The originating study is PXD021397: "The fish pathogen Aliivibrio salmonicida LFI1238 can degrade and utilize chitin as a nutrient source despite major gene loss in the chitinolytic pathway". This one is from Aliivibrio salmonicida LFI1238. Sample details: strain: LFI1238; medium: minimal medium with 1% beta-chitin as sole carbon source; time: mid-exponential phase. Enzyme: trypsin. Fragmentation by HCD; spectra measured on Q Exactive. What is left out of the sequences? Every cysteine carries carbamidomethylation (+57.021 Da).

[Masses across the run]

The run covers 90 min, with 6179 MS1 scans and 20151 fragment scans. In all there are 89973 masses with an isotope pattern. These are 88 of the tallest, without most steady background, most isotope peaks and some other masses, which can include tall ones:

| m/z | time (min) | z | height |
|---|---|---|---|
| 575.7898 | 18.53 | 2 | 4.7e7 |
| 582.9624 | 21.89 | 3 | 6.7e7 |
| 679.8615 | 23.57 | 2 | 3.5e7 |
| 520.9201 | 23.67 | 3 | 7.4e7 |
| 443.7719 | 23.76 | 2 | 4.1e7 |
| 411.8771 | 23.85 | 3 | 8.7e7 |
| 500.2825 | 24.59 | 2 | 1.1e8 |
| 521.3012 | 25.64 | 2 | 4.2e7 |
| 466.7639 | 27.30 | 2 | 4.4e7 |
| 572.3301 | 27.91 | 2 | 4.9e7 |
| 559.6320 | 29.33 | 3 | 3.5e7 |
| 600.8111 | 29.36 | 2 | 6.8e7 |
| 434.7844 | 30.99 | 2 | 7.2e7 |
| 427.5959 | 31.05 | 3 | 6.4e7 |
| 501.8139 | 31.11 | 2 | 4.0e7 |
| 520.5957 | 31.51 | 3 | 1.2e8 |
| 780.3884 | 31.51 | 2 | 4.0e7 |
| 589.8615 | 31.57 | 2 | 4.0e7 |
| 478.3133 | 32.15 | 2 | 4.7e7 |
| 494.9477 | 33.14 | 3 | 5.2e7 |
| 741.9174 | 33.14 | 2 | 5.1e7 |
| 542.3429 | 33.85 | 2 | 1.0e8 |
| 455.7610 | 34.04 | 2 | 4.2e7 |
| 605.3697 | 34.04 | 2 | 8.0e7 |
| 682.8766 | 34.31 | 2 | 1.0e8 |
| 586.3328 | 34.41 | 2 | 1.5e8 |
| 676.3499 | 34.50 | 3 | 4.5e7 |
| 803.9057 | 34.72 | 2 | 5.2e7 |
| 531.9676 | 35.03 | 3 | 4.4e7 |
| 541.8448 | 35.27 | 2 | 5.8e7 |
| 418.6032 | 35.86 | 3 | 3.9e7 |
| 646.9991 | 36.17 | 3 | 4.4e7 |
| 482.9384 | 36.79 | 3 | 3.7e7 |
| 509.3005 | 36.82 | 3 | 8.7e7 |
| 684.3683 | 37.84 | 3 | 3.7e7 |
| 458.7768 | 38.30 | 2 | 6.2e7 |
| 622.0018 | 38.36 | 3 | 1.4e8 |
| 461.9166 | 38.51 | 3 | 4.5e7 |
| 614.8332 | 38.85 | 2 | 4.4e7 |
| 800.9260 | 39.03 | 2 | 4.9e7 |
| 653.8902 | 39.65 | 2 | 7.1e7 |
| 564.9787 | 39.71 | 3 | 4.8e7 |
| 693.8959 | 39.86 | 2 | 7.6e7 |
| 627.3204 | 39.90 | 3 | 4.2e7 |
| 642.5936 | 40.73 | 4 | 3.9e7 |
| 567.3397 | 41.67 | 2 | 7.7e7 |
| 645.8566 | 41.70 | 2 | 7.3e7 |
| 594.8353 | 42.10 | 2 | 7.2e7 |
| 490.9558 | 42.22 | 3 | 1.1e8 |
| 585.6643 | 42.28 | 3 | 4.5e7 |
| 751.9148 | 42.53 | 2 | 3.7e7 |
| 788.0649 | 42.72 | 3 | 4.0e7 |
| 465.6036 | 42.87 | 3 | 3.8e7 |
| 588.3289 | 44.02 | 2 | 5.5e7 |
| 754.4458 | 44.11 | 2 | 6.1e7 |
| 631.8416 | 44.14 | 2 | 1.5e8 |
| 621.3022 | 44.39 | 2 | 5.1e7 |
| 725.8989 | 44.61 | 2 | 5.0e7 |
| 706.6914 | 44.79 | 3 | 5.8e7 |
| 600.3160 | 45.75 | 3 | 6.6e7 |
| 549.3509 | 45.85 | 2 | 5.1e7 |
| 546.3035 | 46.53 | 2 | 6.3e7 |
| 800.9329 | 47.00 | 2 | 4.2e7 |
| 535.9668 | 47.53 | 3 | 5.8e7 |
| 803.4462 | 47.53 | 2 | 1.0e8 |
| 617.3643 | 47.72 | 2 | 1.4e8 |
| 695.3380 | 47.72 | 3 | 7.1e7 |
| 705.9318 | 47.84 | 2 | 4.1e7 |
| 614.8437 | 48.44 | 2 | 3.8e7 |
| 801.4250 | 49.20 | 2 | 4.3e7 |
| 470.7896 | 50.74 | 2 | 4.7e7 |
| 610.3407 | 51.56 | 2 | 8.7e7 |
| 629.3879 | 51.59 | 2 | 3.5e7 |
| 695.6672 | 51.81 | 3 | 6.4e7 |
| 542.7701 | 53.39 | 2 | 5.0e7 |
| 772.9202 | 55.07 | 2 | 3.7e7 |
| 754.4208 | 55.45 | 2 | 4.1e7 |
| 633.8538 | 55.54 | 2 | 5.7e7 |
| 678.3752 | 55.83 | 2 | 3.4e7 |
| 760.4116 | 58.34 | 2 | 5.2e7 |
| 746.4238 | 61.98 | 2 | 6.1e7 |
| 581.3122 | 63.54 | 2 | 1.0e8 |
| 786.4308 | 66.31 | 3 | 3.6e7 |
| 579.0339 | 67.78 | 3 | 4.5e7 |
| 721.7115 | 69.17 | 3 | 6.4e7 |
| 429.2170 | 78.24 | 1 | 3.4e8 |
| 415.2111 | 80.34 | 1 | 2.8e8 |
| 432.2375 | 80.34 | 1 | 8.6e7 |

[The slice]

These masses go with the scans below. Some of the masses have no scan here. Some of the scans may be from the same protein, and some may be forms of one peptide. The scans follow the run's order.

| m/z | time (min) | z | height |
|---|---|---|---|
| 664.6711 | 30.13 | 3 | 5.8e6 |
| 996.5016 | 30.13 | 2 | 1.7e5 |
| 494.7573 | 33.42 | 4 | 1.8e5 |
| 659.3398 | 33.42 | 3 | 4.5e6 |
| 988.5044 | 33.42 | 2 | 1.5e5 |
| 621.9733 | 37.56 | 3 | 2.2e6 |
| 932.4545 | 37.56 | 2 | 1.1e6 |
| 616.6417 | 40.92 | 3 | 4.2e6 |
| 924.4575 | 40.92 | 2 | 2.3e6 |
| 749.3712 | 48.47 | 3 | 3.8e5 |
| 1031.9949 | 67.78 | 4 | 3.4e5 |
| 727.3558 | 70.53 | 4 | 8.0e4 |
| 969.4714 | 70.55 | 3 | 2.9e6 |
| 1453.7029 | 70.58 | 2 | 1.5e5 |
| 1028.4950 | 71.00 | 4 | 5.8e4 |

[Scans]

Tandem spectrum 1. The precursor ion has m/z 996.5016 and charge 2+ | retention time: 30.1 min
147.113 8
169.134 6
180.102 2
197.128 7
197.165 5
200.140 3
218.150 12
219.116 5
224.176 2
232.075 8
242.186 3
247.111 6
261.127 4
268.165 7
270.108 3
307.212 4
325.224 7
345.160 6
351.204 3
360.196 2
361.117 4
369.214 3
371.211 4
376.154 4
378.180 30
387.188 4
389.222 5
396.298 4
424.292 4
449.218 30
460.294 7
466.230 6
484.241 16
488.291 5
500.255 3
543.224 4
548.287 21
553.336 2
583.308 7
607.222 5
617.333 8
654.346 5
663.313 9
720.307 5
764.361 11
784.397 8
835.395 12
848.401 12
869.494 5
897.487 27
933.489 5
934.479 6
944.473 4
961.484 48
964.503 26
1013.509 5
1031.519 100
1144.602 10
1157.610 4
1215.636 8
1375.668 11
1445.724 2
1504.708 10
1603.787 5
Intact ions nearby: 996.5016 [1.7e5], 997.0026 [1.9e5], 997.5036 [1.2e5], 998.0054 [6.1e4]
Peaks accounted for: 147.113 = y1 +K | 218.150 = y2 +A | 378.180 = y3 +C | 449.218 = y4 +A | 548.287 = y5 +V | 663.313 = y6 +D | 764.361 = y7 +T | 835.395 = y8 +A | 1031.519 = y10 +PV | 1144.602 = y11 +I | 1215.636 = y12 +A | 1375.668 = y13 +C | 1504.708 = y14 +E | 1603.787 = y15 +V | 242.186 = b2 +KL | 389.222 = b3 +M[+15.9949] | 488.291 = b4 +V | 617.333 = b5 +E | 848.401 = b7 +CA | 961.484 = b8 +I | 1157.610 = b10 +PV | 200.140 = y2-H2O | 1013.509 = y10-H2O | 224.176 = b2-H2O | 325.224 = b3-CH4SO | 371.211 = b3-H2O | 424.292 = b4-CH4SO | 553.336 = b5-CH4SO | 784.397 = b7-CH4SO | 897.487 = b8-CH4SO | 460.294 = a4 | 933.489 = a8 | 964.503 = parent-CH4SO 2+ | 169.134 = int PV-CO | 197.128 = int PV | 219.116 = int M[+15.9949]V-CO | 232.075 = int CA | 247.111 = int M[+15.9949]V | 261.127 = int LM[+15.9949] | 268.165 = int PVA | 345.160 = int CAI | 360.196 = int LM[+15.9949]V | 361.117 = int ECA | 369.214 = int PVAT | 376.154 = int M[+15.9949]VE | 387.188 = int VATD | 484.241 = int PVATD | 583.308 = int PVATDV
Putative IDs:
1) KLM[+15.9949]VECAIPVATDVACAK (firm)

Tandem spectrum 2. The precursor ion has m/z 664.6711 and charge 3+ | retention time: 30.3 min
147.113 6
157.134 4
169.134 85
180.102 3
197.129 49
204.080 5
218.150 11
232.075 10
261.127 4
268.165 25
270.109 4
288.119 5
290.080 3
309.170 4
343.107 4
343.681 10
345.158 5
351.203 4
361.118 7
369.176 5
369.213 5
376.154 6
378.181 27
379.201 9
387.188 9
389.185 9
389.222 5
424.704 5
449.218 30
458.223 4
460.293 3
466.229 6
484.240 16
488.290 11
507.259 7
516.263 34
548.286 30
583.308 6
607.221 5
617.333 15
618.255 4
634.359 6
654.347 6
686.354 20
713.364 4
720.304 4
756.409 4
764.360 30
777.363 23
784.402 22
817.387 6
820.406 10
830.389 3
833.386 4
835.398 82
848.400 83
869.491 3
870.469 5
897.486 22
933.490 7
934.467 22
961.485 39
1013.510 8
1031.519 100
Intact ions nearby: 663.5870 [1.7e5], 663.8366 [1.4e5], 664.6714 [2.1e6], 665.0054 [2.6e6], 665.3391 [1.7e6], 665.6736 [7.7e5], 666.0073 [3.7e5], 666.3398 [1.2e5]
Same neutral mass as scan 1, at another charge and at about the same time. The peaks in common include scan 1's y1, y2, y3, y4, y5, y7, y8 and y10.
Peaks accounted for: 147.113 = y1 +K | 218.150 = y2 +A | 378.181 = y3 +C | 449.218 = y4 +A | 548.286 = y5 +V | 764.360 = y7 +TD | 835.398 = y8 +A | 934.467 = y9 +V | 1031.519 = y10 +P | 516.263 = y10 2+ | 389.222 = b3 +KLM[+15.9949] | 488.290 = b4 +V | 617.333 = b5 +E | 309.170 = b5 2+ | 777.363 = b6 +C | 389.185 = b6 2+ | 848.400 = b7 +A | 424.704 = b7 2+ | 961.485 = b8 +I | 817.387 = y8-H2O | 1013.510 = y10-H2O | 507.259 = y10-H2O 2+ | 713.364 = b6-CH4SO | 784.402 = b7-CH4SO | 830.389 = b7-H2O | 897.486 = b8-CH4SO | 460.293 = a4 | 820.406 = a7 | 933.490 = a8 | 169.134 = int PV-CO | 197.129 = int PV | 204.080 = int CA-CO | 232.075 = int CA | 261.127 = int LM[+15.9949] | 268.165 = int PVA | 270.109 = int ATD-H2O | 288.119 = int ATD | 290.080 = int EC | 343.107 = int ECA-H2O | 345.158 = int CAI | 361.118 = int ECA | 369.213 = int PVAT | 376.154 = int M[+15.9949]VE | 387.188 = int VATD | 484.240 = int PVATD | 583.308 = int PVATDV
Putative IDs:
1) KLM[+15.9949]VECAIPVATDVACAK (firm)

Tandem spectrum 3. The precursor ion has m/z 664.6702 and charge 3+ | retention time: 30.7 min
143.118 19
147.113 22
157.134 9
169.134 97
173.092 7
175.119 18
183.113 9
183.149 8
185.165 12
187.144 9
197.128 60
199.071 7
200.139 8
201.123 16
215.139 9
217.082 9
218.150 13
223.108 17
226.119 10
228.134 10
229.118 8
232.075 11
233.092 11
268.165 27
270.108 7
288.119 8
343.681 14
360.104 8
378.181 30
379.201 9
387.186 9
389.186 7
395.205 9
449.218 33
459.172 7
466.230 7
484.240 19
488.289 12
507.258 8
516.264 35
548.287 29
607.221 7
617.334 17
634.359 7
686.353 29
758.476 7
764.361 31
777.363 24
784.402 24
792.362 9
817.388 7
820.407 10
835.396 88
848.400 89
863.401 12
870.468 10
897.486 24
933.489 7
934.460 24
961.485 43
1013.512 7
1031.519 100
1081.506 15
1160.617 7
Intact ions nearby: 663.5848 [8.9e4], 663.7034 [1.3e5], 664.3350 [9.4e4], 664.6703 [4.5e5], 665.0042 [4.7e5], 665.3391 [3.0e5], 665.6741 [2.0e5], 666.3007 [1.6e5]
The same neutral mass as scan 1, at another charge. Shared peaks include scan 1's y1, y2, y3, y4, y5, y7, y8 and y10.
Peaks accounted for: 147.113 = y1 +K | 218.150 = y2 +A | 378.181 = y3 +C | 449.218 = y4 +A | 548.287 = y5 +V | 764.361 = y7 +TD | 835.396 = y8 +A | 934.460 = y9 +V | 1031.519 = y10 +P | 516.264 = y10 2+ | 488.289 = b4 | 617.334 = b5 +E | 777.363 = b6 +C | 389.186 = b6 2+ | 848.400 = b7 +A | 961.485 = b8 +I | 200.139 = y2-H2O | 201.123 = y2-NH3 | 817.388 = y8-H2O | 1013.512 = y10-H2O | 507.258 = y10-H2O 2+ | 784.402 = b7-CH4SO | 897.486 = b8-CH4SO | 820.407 = a7 | 933.489 = a8 | 169.134 = int PV-CO | 173.092 = int AT | 197.128 = int PV | 199.071 = int TD-H2O | 217.082 = int TD | 229.118 = int VE | 232.075 = int CA | 268.165 = int PVA | 270.108 = int ATD-H2O | 288.119 = int ATD | 387.186 = int VATD | 484.240 = int PVATD
Putative IDs:
1) KLM[+15.9949]VECAIPVATDVACAK (firm)

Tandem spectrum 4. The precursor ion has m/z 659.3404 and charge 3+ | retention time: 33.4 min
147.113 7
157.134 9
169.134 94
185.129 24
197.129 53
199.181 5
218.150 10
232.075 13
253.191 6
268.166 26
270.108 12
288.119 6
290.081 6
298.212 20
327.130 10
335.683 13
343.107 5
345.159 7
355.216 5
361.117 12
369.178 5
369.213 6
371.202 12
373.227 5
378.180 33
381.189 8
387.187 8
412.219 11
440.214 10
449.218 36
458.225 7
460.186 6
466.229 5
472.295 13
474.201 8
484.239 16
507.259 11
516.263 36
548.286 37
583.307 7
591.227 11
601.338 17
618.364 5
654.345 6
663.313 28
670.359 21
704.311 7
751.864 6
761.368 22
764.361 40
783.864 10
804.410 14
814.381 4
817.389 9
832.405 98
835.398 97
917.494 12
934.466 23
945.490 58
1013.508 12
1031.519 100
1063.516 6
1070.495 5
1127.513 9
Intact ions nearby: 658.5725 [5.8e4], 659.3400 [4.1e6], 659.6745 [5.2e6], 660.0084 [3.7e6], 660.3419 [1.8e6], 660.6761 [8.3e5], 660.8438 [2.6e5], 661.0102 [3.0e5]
Against scan 1, this peptide measures about 15.99 Da lighter. Shared peaks include that scan's y2, y3, y4, y5, y6, y7, y8 and y10. Moved by the same mass: scan 1's b3 to 373.227, b4 to 472.295, b5 to 601.338, b7 to 832.405, b8 to 945.490.
Peaks accounted for: 147.113 = y1 +K | 218.150 = y2 +A | 378.180 = y3 +C | 449.218 = y4 +A | 548.286 = y5 +V | 663.313 = y6 +D | 764.361 = y7 +T | 835.398 = y8 +A | 934.466 = y9 +V | 1031.519 = y10 +P | 516.263 = y10 2+ | 373.227 = b3 +KLM | 472.295 = b4 +V | 601.338 = b5 +E | 761.368 = b6 +C | 381.189 = b6 2+ | 832.405 = b7 +A | 945.490 = b8 +I | 817.389 = y8-H2O | 1013.508 = y10-H2O | 507.259 = y10-H2O 2+ | 355.216 = b3-H2O | 804.410 = a7 | 917.494 = a8 | 157.134 = int AI-CO | 169.134 = int PV-CO | 185.129 = int AI | 197.129 = int PV | 232.075 = int CA | 268.166 = int PVA | 270.108 = int ATD-H2O | 288.119 = int ATD | 290.081 = int EC | 343.107 = int ECA-H2O | 345.159 = int CAI | 361.117 = int ECA | 369.213 = int PVAT | 387.187 = int VATD | 460.186 = int VECA | 474.201 = int ECAI | 484.239 = int PVATD | 583.307 = int PVATDV
Putative IDs:
1) KLMVECAIPVATDVACAK (firm)

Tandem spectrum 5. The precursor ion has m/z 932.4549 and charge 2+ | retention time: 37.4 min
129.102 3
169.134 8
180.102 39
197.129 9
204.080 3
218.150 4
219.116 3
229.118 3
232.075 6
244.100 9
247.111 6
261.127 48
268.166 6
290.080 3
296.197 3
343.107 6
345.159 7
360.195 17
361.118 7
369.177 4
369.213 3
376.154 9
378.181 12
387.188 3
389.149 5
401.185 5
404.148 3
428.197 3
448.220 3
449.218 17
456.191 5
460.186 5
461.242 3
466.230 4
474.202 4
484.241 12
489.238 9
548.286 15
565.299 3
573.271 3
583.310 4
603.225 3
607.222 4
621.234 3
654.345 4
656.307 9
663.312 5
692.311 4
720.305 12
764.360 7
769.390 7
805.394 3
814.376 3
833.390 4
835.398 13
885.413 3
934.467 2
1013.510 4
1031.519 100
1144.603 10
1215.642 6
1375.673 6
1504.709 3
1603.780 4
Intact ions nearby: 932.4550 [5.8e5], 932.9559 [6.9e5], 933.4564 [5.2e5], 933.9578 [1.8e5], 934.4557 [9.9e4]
Relative to scan 1, this peptide measures about 128.09 Da lighter. Shared peaks include scan 1's y7, y8, y10, y11, y12, y13, y14 and y15. Shifted by that mass: that scan's b3 to 261.127 (b2 here), b4 to 360.195 (b3 here), b5 to 489.238 (b4 here), b7 to 720.305 (b6 here), b8 to 833.390 (b7 here).
Peaks accounted for: 218.150 = y2 +AK | 378.181 = y3 +C | 449.218 = y4 +A | 548.286 = y5 +V | 663.312 = y6 +D | 764.360 = y7 +T | 835.398 = y8 +A | 934.467 = y9 +V | 1031.519 = y10 +P | 1144.603 = y11 +I | 1215.642 = y12 +A | 1375.673 = y13 +C | 1504.709 = y14 +E | 1603.780 = y15 +V | 261.127 = b2 +LM[+15.9949] | 360.195 = b3 +V | 489.238 = b4 +E | 720.305 = b6 +CA | 833.390 = b7 +I | 129.102 = y1-H2O | 1013.510 = y10-H2O | 197.129 = b2-CH4SO | 296.197 = b3-CH4SO | 656.307 = b6-CH4SO | 769.390 = b7-CH4SO | 461.242 = a4 | 692.311 = a6 | 805.394 = a7 | 204.080 = int CA-CO | 219.116 = int M[+15.9949]V-CO | 229.118 = int VE | 232.075 = int CA | 247.111 = int M[+15.9949]V | 268.166 = int PVA | 290.080 = int EC | 343.107 = int ECA-H2O | 345.159 = int CAI | 361.118 = int ECA | 369.213 = int PVAT | 376.154 = int M[+15.9949]VE | 387.188 = int VATD | 389.149 = int VEC | 460.186 = int VECA | 474.202 = int ECAI | 484.241 = int PVATD | 583.310 = int PVATDV
Putative IDs:
1) LM[+15.9949]VECAIPVATDVACAK (firm)

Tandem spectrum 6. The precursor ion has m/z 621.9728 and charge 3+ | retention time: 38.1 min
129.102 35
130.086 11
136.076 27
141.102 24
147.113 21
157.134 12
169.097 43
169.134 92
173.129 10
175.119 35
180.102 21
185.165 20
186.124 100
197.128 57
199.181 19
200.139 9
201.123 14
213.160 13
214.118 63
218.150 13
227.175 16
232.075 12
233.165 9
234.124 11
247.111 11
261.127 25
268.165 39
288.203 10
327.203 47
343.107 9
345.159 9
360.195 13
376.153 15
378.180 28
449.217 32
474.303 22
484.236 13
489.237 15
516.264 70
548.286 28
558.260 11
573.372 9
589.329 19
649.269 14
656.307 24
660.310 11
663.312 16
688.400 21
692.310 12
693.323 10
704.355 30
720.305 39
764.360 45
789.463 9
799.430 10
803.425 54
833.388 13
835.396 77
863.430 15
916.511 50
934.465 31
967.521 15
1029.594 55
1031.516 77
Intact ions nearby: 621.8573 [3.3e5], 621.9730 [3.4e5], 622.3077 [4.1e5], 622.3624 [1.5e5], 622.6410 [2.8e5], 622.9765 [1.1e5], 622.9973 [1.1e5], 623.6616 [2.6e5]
Same neutral mass as scan 5, in a different charge state. Shared peaks include scan 5's y3, y4, y5, y6, y7, y8, y9 and y10.
Peaks accounted for: 147.113 = y1 +K | 218.150 = y2 +A | 378.180 = y3 +C | 449.217 = y4 +A | 548.286 = y5 +V | 663.312 = y6 +D | 764.360 = y7 +T | 835.396 = y8 +A | 934.465 = y9 +V | 1031.516 = y10 +P | 516.264 = y10 2+ | 261.127 = b2 +LM[+15.9949] | 360.195 = b3 +V | 489.237 = b4 +E | 649.269 = b5 +C | 720.305 = b6 +A | 833.388 = b7 +I | 129.102 = y1-H2O | 130.086 = y1-NH3 | 200.139 = y2-H2O | 201.123 = y2-NH3 | 197.128 = b2-CH4SO | 656.307 = b6-CH4SO | 692.310 = a6 | 268.165 = int PVA | 345.159 = int CAI | 376.153 = int M[+15.9949]VE | 484.236 = int PVATD
Putative IDs:
1) LM[+15.9949]VECAIPVATDVACAK (firm)

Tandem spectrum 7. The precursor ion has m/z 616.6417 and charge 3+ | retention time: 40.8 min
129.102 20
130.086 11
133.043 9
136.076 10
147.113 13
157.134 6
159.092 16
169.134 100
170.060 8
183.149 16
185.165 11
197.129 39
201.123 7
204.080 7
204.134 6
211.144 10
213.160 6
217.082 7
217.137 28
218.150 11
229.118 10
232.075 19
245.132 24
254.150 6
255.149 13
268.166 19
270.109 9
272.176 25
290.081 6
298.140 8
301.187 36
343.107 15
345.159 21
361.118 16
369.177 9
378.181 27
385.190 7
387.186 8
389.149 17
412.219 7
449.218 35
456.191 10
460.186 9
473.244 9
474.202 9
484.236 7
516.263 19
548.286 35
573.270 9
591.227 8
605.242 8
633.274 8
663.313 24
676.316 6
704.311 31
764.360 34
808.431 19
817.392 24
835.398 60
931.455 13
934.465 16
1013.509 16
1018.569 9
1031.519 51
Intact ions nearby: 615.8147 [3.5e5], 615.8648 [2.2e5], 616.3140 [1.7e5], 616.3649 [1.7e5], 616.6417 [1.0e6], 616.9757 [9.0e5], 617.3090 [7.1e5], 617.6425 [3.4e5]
Against scan 5, the neutral mass is about 15.99 Da lighter. The peaks in common include scan 5's y3, y4, y5, y6, y7, y8, y9 and y10. Moved by the same mass: that scan's b2 to 245.132, b4 to 473.244, b6 to 704.311, b7 to 817.392.
Peaks accounted for: 147.113 = y1 +K | 218.150 = y2 +A | 378.181 = y3 +C | 449.218 = y4 +A | 548.286 = y5 +V | 663.313 = y6 +D | 764.360 = y7 +T | 835.398 = y8 +A | 934.465 = y9 +V | 1031.519 = y10 +P | 516.263 = y10 2+ | 245.132 = b2 +LM | 473.244 = b4 +VE | 633.274 = b5 +C | 704.311 = b6 +A | 817.392 = b7 +I | 1013.509 = b9 +PV | 129.102 = y1-H2O | 130.086 = y1-NH3 | 201.123 = y2-NH3 | 217.137 = a2 | 676.316 = a6 | 169.134 = int PV-CO | 183.149 = int IP-CO | 197.129 = int PV | 204.080 = int CA-CO | 211.144 = int IP | 217.082 = int TD | 229.118 = int VE | 232.075 = int CA | 268.166 = int PVA | 290.081 = int EC | 343.107 = int ECA-H2O | 345.159 = int CAI | 361.118 = int ECA | 387.186 = int VATD | 389.149 = int VEC | 460.186 = int VECA | 474.202 = int ECAI | 133.043 = imm C(cam)
Putative IDs:
1) LMVECAIPVATDVACAK (firm)

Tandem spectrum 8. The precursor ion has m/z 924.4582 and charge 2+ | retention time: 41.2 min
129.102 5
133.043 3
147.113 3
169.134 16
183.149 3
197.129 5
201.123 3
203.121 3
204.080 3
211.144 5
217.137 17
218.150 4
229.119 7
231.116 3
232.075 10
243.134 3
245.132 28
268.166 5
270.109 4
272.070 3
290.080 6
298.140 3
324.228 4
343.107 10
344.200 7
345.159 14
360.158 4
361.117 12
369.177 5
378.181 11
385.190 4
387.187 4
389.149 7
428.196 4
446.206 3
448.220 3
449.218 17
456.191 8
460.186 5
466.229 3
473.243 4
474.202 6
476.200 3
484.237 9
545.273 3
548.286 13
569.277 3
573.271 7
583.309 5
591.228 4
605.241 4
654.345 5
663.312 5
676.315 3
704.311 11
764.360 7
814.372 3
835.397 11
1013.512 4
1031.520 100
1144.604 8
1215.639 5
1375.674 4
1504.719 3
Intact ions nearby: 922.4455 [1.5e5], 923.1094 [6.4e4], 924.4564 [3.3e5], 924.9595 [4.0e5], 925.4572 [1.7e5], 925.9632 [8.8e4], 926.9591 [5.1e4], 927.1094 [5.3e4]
Same neutral mass as scan 7, at another charge and at about the same time. Recurring here: scan 7's y2, y3, y4, y5, y6, y7, y8 and y10.
Peaks accounted for: 147.113 = y1 +K | 218.150 = y2 +A | 378.181 = y3 +C | 449.218 = y4 +A | 548.286 = y5 +V | 663.312 = y6 +D | 764.360 = y7 +T | 835.397 = y8 +A | 1031.520 = y10 +PV | 1144.604 = y11 +I | 1215.639 = y12 +A | 1375.674 = y13 +C | 1504.719 = y14 +E | 245.132 = b2 +LM | 344.200 = b3 +V | 473.243 = b4 +E | 704.311 = b6 +CA | 1013.512 = b9 +IPV | 129.102 = y1-H2O | 201.123 = y2-NH3 | 217.137 = a2 | 676.315 = a6 | 169.134 = int PV-CO | 183.149 = int IP-CO | 197.129 = int PV | 203.121 = int MV-CO | 204.080 = int CA-CO | 211.144 = int IP | 229.119 = int VE | 231.116 = int MV | 232.075 = int CA | 268.166 = int PVA | 272.070 = int EC-H2O | 290.080 = int EC | 343.107 = int ECA-H2O | 345.159 = int CAI | 360.158 = int MVE | 361.117 = int ECA | 387.187 = int VATD | 389.149 = int VEC | 460.186 = int VECA | 474.202 = int ECAI | 484.237 = int PVATD | 583.309 = int PVATDV | 133.043 = imm C(cam)
Putative IDs:
1) LMVECAIPVATDVACAK (firm)

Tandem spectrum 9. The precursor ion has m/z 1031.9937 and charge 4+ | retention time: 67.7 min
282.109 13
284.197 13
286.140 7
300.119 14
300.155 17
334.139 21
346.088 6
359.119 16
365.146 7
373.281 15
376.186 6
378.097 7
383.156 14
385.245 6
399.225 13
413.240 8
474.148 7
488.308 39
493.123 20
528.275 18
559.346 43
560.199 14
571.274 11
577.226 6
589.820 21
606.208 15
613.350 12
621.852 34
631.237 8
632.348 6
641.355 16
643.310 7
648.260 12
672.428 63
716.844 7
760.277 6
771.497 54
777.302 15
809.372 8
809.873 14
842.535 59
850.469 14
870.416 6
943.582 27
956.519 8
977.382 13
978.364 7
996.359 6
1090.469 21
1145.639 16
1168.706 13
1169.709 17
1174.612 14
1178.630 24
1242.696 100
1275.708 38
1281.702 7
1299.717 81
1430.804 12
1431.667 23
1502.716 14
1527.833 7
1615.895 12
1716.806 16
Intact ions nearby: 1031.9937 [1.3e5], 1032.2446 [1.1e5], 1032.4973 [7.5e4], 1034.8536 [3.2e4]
Peaks accounted for: 373.281 = y3 +IIK | 488.308 = y4 +D | 559.346 = y5 +A | 672.428 = y6 +L | 771.497 = y7 +V | 842.535 = y8 +A | 943.582 = y9 +T | 1145.639 = y11 +DS | 1242.696 = y12 +P | 621.852 = y12 2+ | 1299.717 = y13 +G | 1527.833 = y15 +DL | 334.139 = b3 +AFD | 577.226 = b5 +EN | 648.260 = b6 +A | 777.302 = b7 +E | 977.382 = b9 +AE | 1090.469 = b10 +I | 1431.667 = b13 +KNV | 1502.716 = b14 +A | 809.372 = b15 2+ +D | 1716.806 = b16 +V | 1281.702 = y13-H2O | 641.355 = y13-H2O 2+ | 560.199 = b5-NH3 | 631.237 = b6-NH3 | 760.277 = b7-NH3 | 282.109 = int PDS-H2O | 284.197 = int AVL | 286.140 = int VAD | 300.119 = int PDS | 300.155 = int LAD | 346.088 = int DDD | 359.119 = int DEN | 376.186 = int IFD | 378.097 = int DDM[+15.9949] | 385.245 = int TAVL | 399.225 = int VLAD | 413.240 = int LADI | 474.148 = int QDDD | 493.123 = int DDDM[+15.9949] | 571.274 = int PDSTAV | 809.873 = b15 2+ M+1
Putative IDs:
1) AFDENAEAEIKNVADVQDDDM[+15.9949]IFDLGPDSTAVLADIIK as its M+1 isotope (good)
2) AFDENAEAEIKNVADVQ[+0.9840]DDDM[+15.9949]IFDLGPDSTAVLADIIK (speculative)
The 1 Da shift has two readings: isotope or deamidation.

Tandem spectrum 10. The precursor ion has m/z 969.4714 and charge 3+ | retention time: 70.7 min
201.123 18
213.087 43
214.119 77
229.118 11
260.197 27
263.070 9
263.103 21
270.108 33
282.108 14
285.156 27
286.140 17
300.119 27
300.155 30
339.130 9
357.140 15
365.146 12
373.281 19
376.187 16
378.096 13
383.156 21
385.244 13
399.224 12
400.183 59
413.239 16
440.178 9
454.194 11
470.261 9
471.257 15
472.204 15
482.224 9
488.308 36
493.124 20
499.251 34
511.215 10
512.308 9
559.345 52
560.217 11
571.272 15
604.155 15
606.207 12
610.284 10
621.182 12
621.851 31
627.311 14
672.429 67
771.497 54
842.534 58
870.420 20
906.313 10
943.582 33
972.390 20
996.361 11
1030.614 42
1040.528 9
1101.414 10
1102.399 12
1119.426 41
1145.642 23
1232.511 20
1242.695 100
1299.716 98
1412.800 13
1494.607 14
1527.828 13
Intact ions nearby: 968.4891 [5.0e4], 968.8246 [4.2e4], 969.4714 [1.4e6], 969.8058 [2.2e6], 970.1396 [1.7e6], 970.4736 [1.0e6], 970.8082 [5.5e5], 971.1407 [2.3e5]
Peaks accounted for: 260.197 = y2 +IK | 373.281 = y3 +I | 488.308 = y4 +D | 559.345 = y5 +A | 672.429 = y6 +L | 771.497 = y7 +V | 842.534 = y8 +A | 943.582 = y9 +T | 1030.614 = y10 +S | 1145.642 = y11 +D | 1242.695 = y12 +P | 621.851 = y12 2+ | 1299.716 = y13 +G | 1412.800 = y14 +L | 1527.828 = y15 +D | 214.119 = b2 +NV | 285.156 = b3 +A | 400.183 = b4 +D | 499.251 = b5 +V | 627.311 = b6 +Q | 972.390 = b9 +DDD | 1119.426 = b10 +M[+15.9949] | 1232.511 = b11 +I | 1494.607 = b13 +FD | 383.156 = b4-NH3 | 482.224 = b5-NH3 | 610.284 = b6-NH3 | 1101.414 = b10-H2O | 1102.399 = b10-NH3 | 471.257 = a5 | 201.123 = int DL-CO | 213.087 = int PD | 229.118 = int DL | 263.070 = int DM[+15.9949] | 263.103 = int FD | 270.108 = int GPD | 282.108 = int PDS-H2O | 286.140 = int VAD | 300.119 = int PDS | 300.155 = int LAD | 357.140 = int GPDS | 376.187 = int IFD | 378.096 = int DDM[+15.9949] | 385.244 = int TAVL | 399.224 = int VLAD | 413.239 = int LADI | 472.204 = int PDSTA | 493.124 = int DDDM[+15.9949] | 571.272 = int PDSTAV
Putative IDs:
1) NVADVQDDDM[+15.9949]IFDLGPDSTAVLADIIK (firm)

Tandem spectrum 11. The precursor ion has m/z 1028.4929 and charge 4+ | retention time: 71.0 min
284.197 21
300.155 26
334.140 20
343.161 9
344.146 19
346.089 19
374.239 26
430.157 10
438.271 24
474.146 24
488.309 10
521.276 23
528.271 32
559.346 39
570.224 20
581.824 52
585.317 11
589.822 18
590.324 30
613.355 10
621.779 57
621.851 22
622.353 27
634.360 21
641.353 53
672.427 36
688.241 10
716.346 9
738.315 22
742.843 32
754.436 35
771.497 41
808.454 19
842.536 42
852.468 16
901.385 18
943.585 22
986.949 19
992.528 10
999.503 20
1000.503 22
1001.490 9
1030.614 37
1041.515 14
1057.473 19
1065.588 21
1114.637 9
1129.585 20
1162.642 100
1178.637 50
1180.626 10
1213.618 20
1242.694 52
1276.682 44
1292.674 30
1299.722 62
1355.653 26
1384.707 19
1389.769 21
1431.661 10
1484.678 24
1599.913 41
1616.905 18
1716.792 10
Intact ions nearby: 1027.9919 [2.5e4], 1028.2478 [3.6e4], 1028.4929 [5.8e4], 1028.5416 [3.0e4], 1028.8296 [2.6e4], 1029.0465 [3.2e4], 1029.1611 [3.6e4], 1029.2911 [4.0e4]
Peaks accounted for: 488.309 = y4 | 559.346 = y5 +A | 672.427 = y6 +L | 771.497 = y7 +V | 842.536 = y8 +A | 943.585 = y9 +T | 1030.614 = y10 +S | 1242.694 = y12 +PD | 621.851 = y12 2+ | 1299.722 = y13 +G | 334.140 = b3 +AFD | 716.346 = b13 2+ | 641.353 = y13-H2O 2+ | 284.197 = int AVL | 300.155 = int LAD | 344.146 = int DVQ[+0.9840] | 346.089 = int DDD | 430.157 = int DENA | 622.353 = y12 2+ M+1
Putative IDs:
1) AFDENAEAEIKNVADVQ[+0.9840]DDDMIFDLGPDSTAVLADIIK as its M+2 isotope (speculative)
2) AFDENAEAEIKNVADVQDDDMIFDLGPDSTAVLADIIK as its M+3 isotope (speculative)
3) AFDEN[+0.9840]AEAEIKNVADVQDDDMIFDLGPDSTAVLADIIK as its M+2 isotope (speculative)
4) AFDENAEAEIKN[+0.9840]VADVQDDDMIFDLGPDSTAVLADIIK as its M+2 isotope (speculative)
The 1 Da shift has two readings: isotope or deamidation.

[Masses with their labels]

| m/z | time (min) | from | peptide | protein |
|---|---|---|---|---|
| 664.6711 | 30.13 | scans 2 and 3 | KLM[+15.9949]VECAIPVATDVACAK | pgk |
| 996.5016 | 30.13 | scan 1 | KLM[+15.9949]VECAIPVATDVACAK | pgk |
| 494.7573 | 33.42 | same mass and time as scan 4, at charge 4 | KLMVECAIPVATDVACAK | pgk |
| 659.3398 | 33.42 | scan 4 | KLMVECAIPVATDVACAK | pgk |
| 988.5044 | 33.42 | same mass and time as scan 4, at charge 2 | KLMVECAIPVATDVACAK | pgk |
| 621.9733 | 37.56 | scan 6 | LM[+15.9949]VECAIPVATDVACAK | pgk |
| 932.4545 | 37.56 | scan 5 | LM[+15.9949]VECAIPVATDVACAK | pgk |
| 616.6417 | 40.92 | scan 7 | LMVECAIPVATDVACAK | pgk |
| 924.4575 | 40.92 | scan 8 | LMVECAIPVATDVACAK | pgk |
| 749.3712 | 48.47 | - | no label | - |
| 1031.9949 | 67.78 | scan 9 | AFDENAEAEIKNVADVQDDDM[+15.9949]IFDLGPDSTAVLADIIK as its M+1 isotope | pgk |
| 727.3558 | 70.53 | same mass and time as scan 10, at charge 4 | NVADVQDDDM[+15.9949]IFDLGPDSTAVLADIIK | pgk |
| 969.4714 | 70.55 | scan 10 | NVADVQDDDM[+15.9949]IFDLGPDSTAVLADIIK | pgk |
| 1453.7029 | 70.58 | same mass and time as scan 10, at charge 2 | NVADVQDDDM[+15.9949]IFDLGPDSTAVLADIIK | pgk |
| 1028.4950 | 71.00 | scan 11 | AFDENAEAEIKNVADVQ[+0.9840]DDDMIFDLGPDSTAVLADIIK as its M+2 isotope (uncertain) | pgk |

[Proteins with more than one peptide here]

- Scans 1, 2, 3, 4, 5, 6, 7, 8, 9, 10 and 11: 4 peptides of Phosphoglycerate kinase (pgk, B6EMW2). These scans cover residues 244-299 of its 387 residues.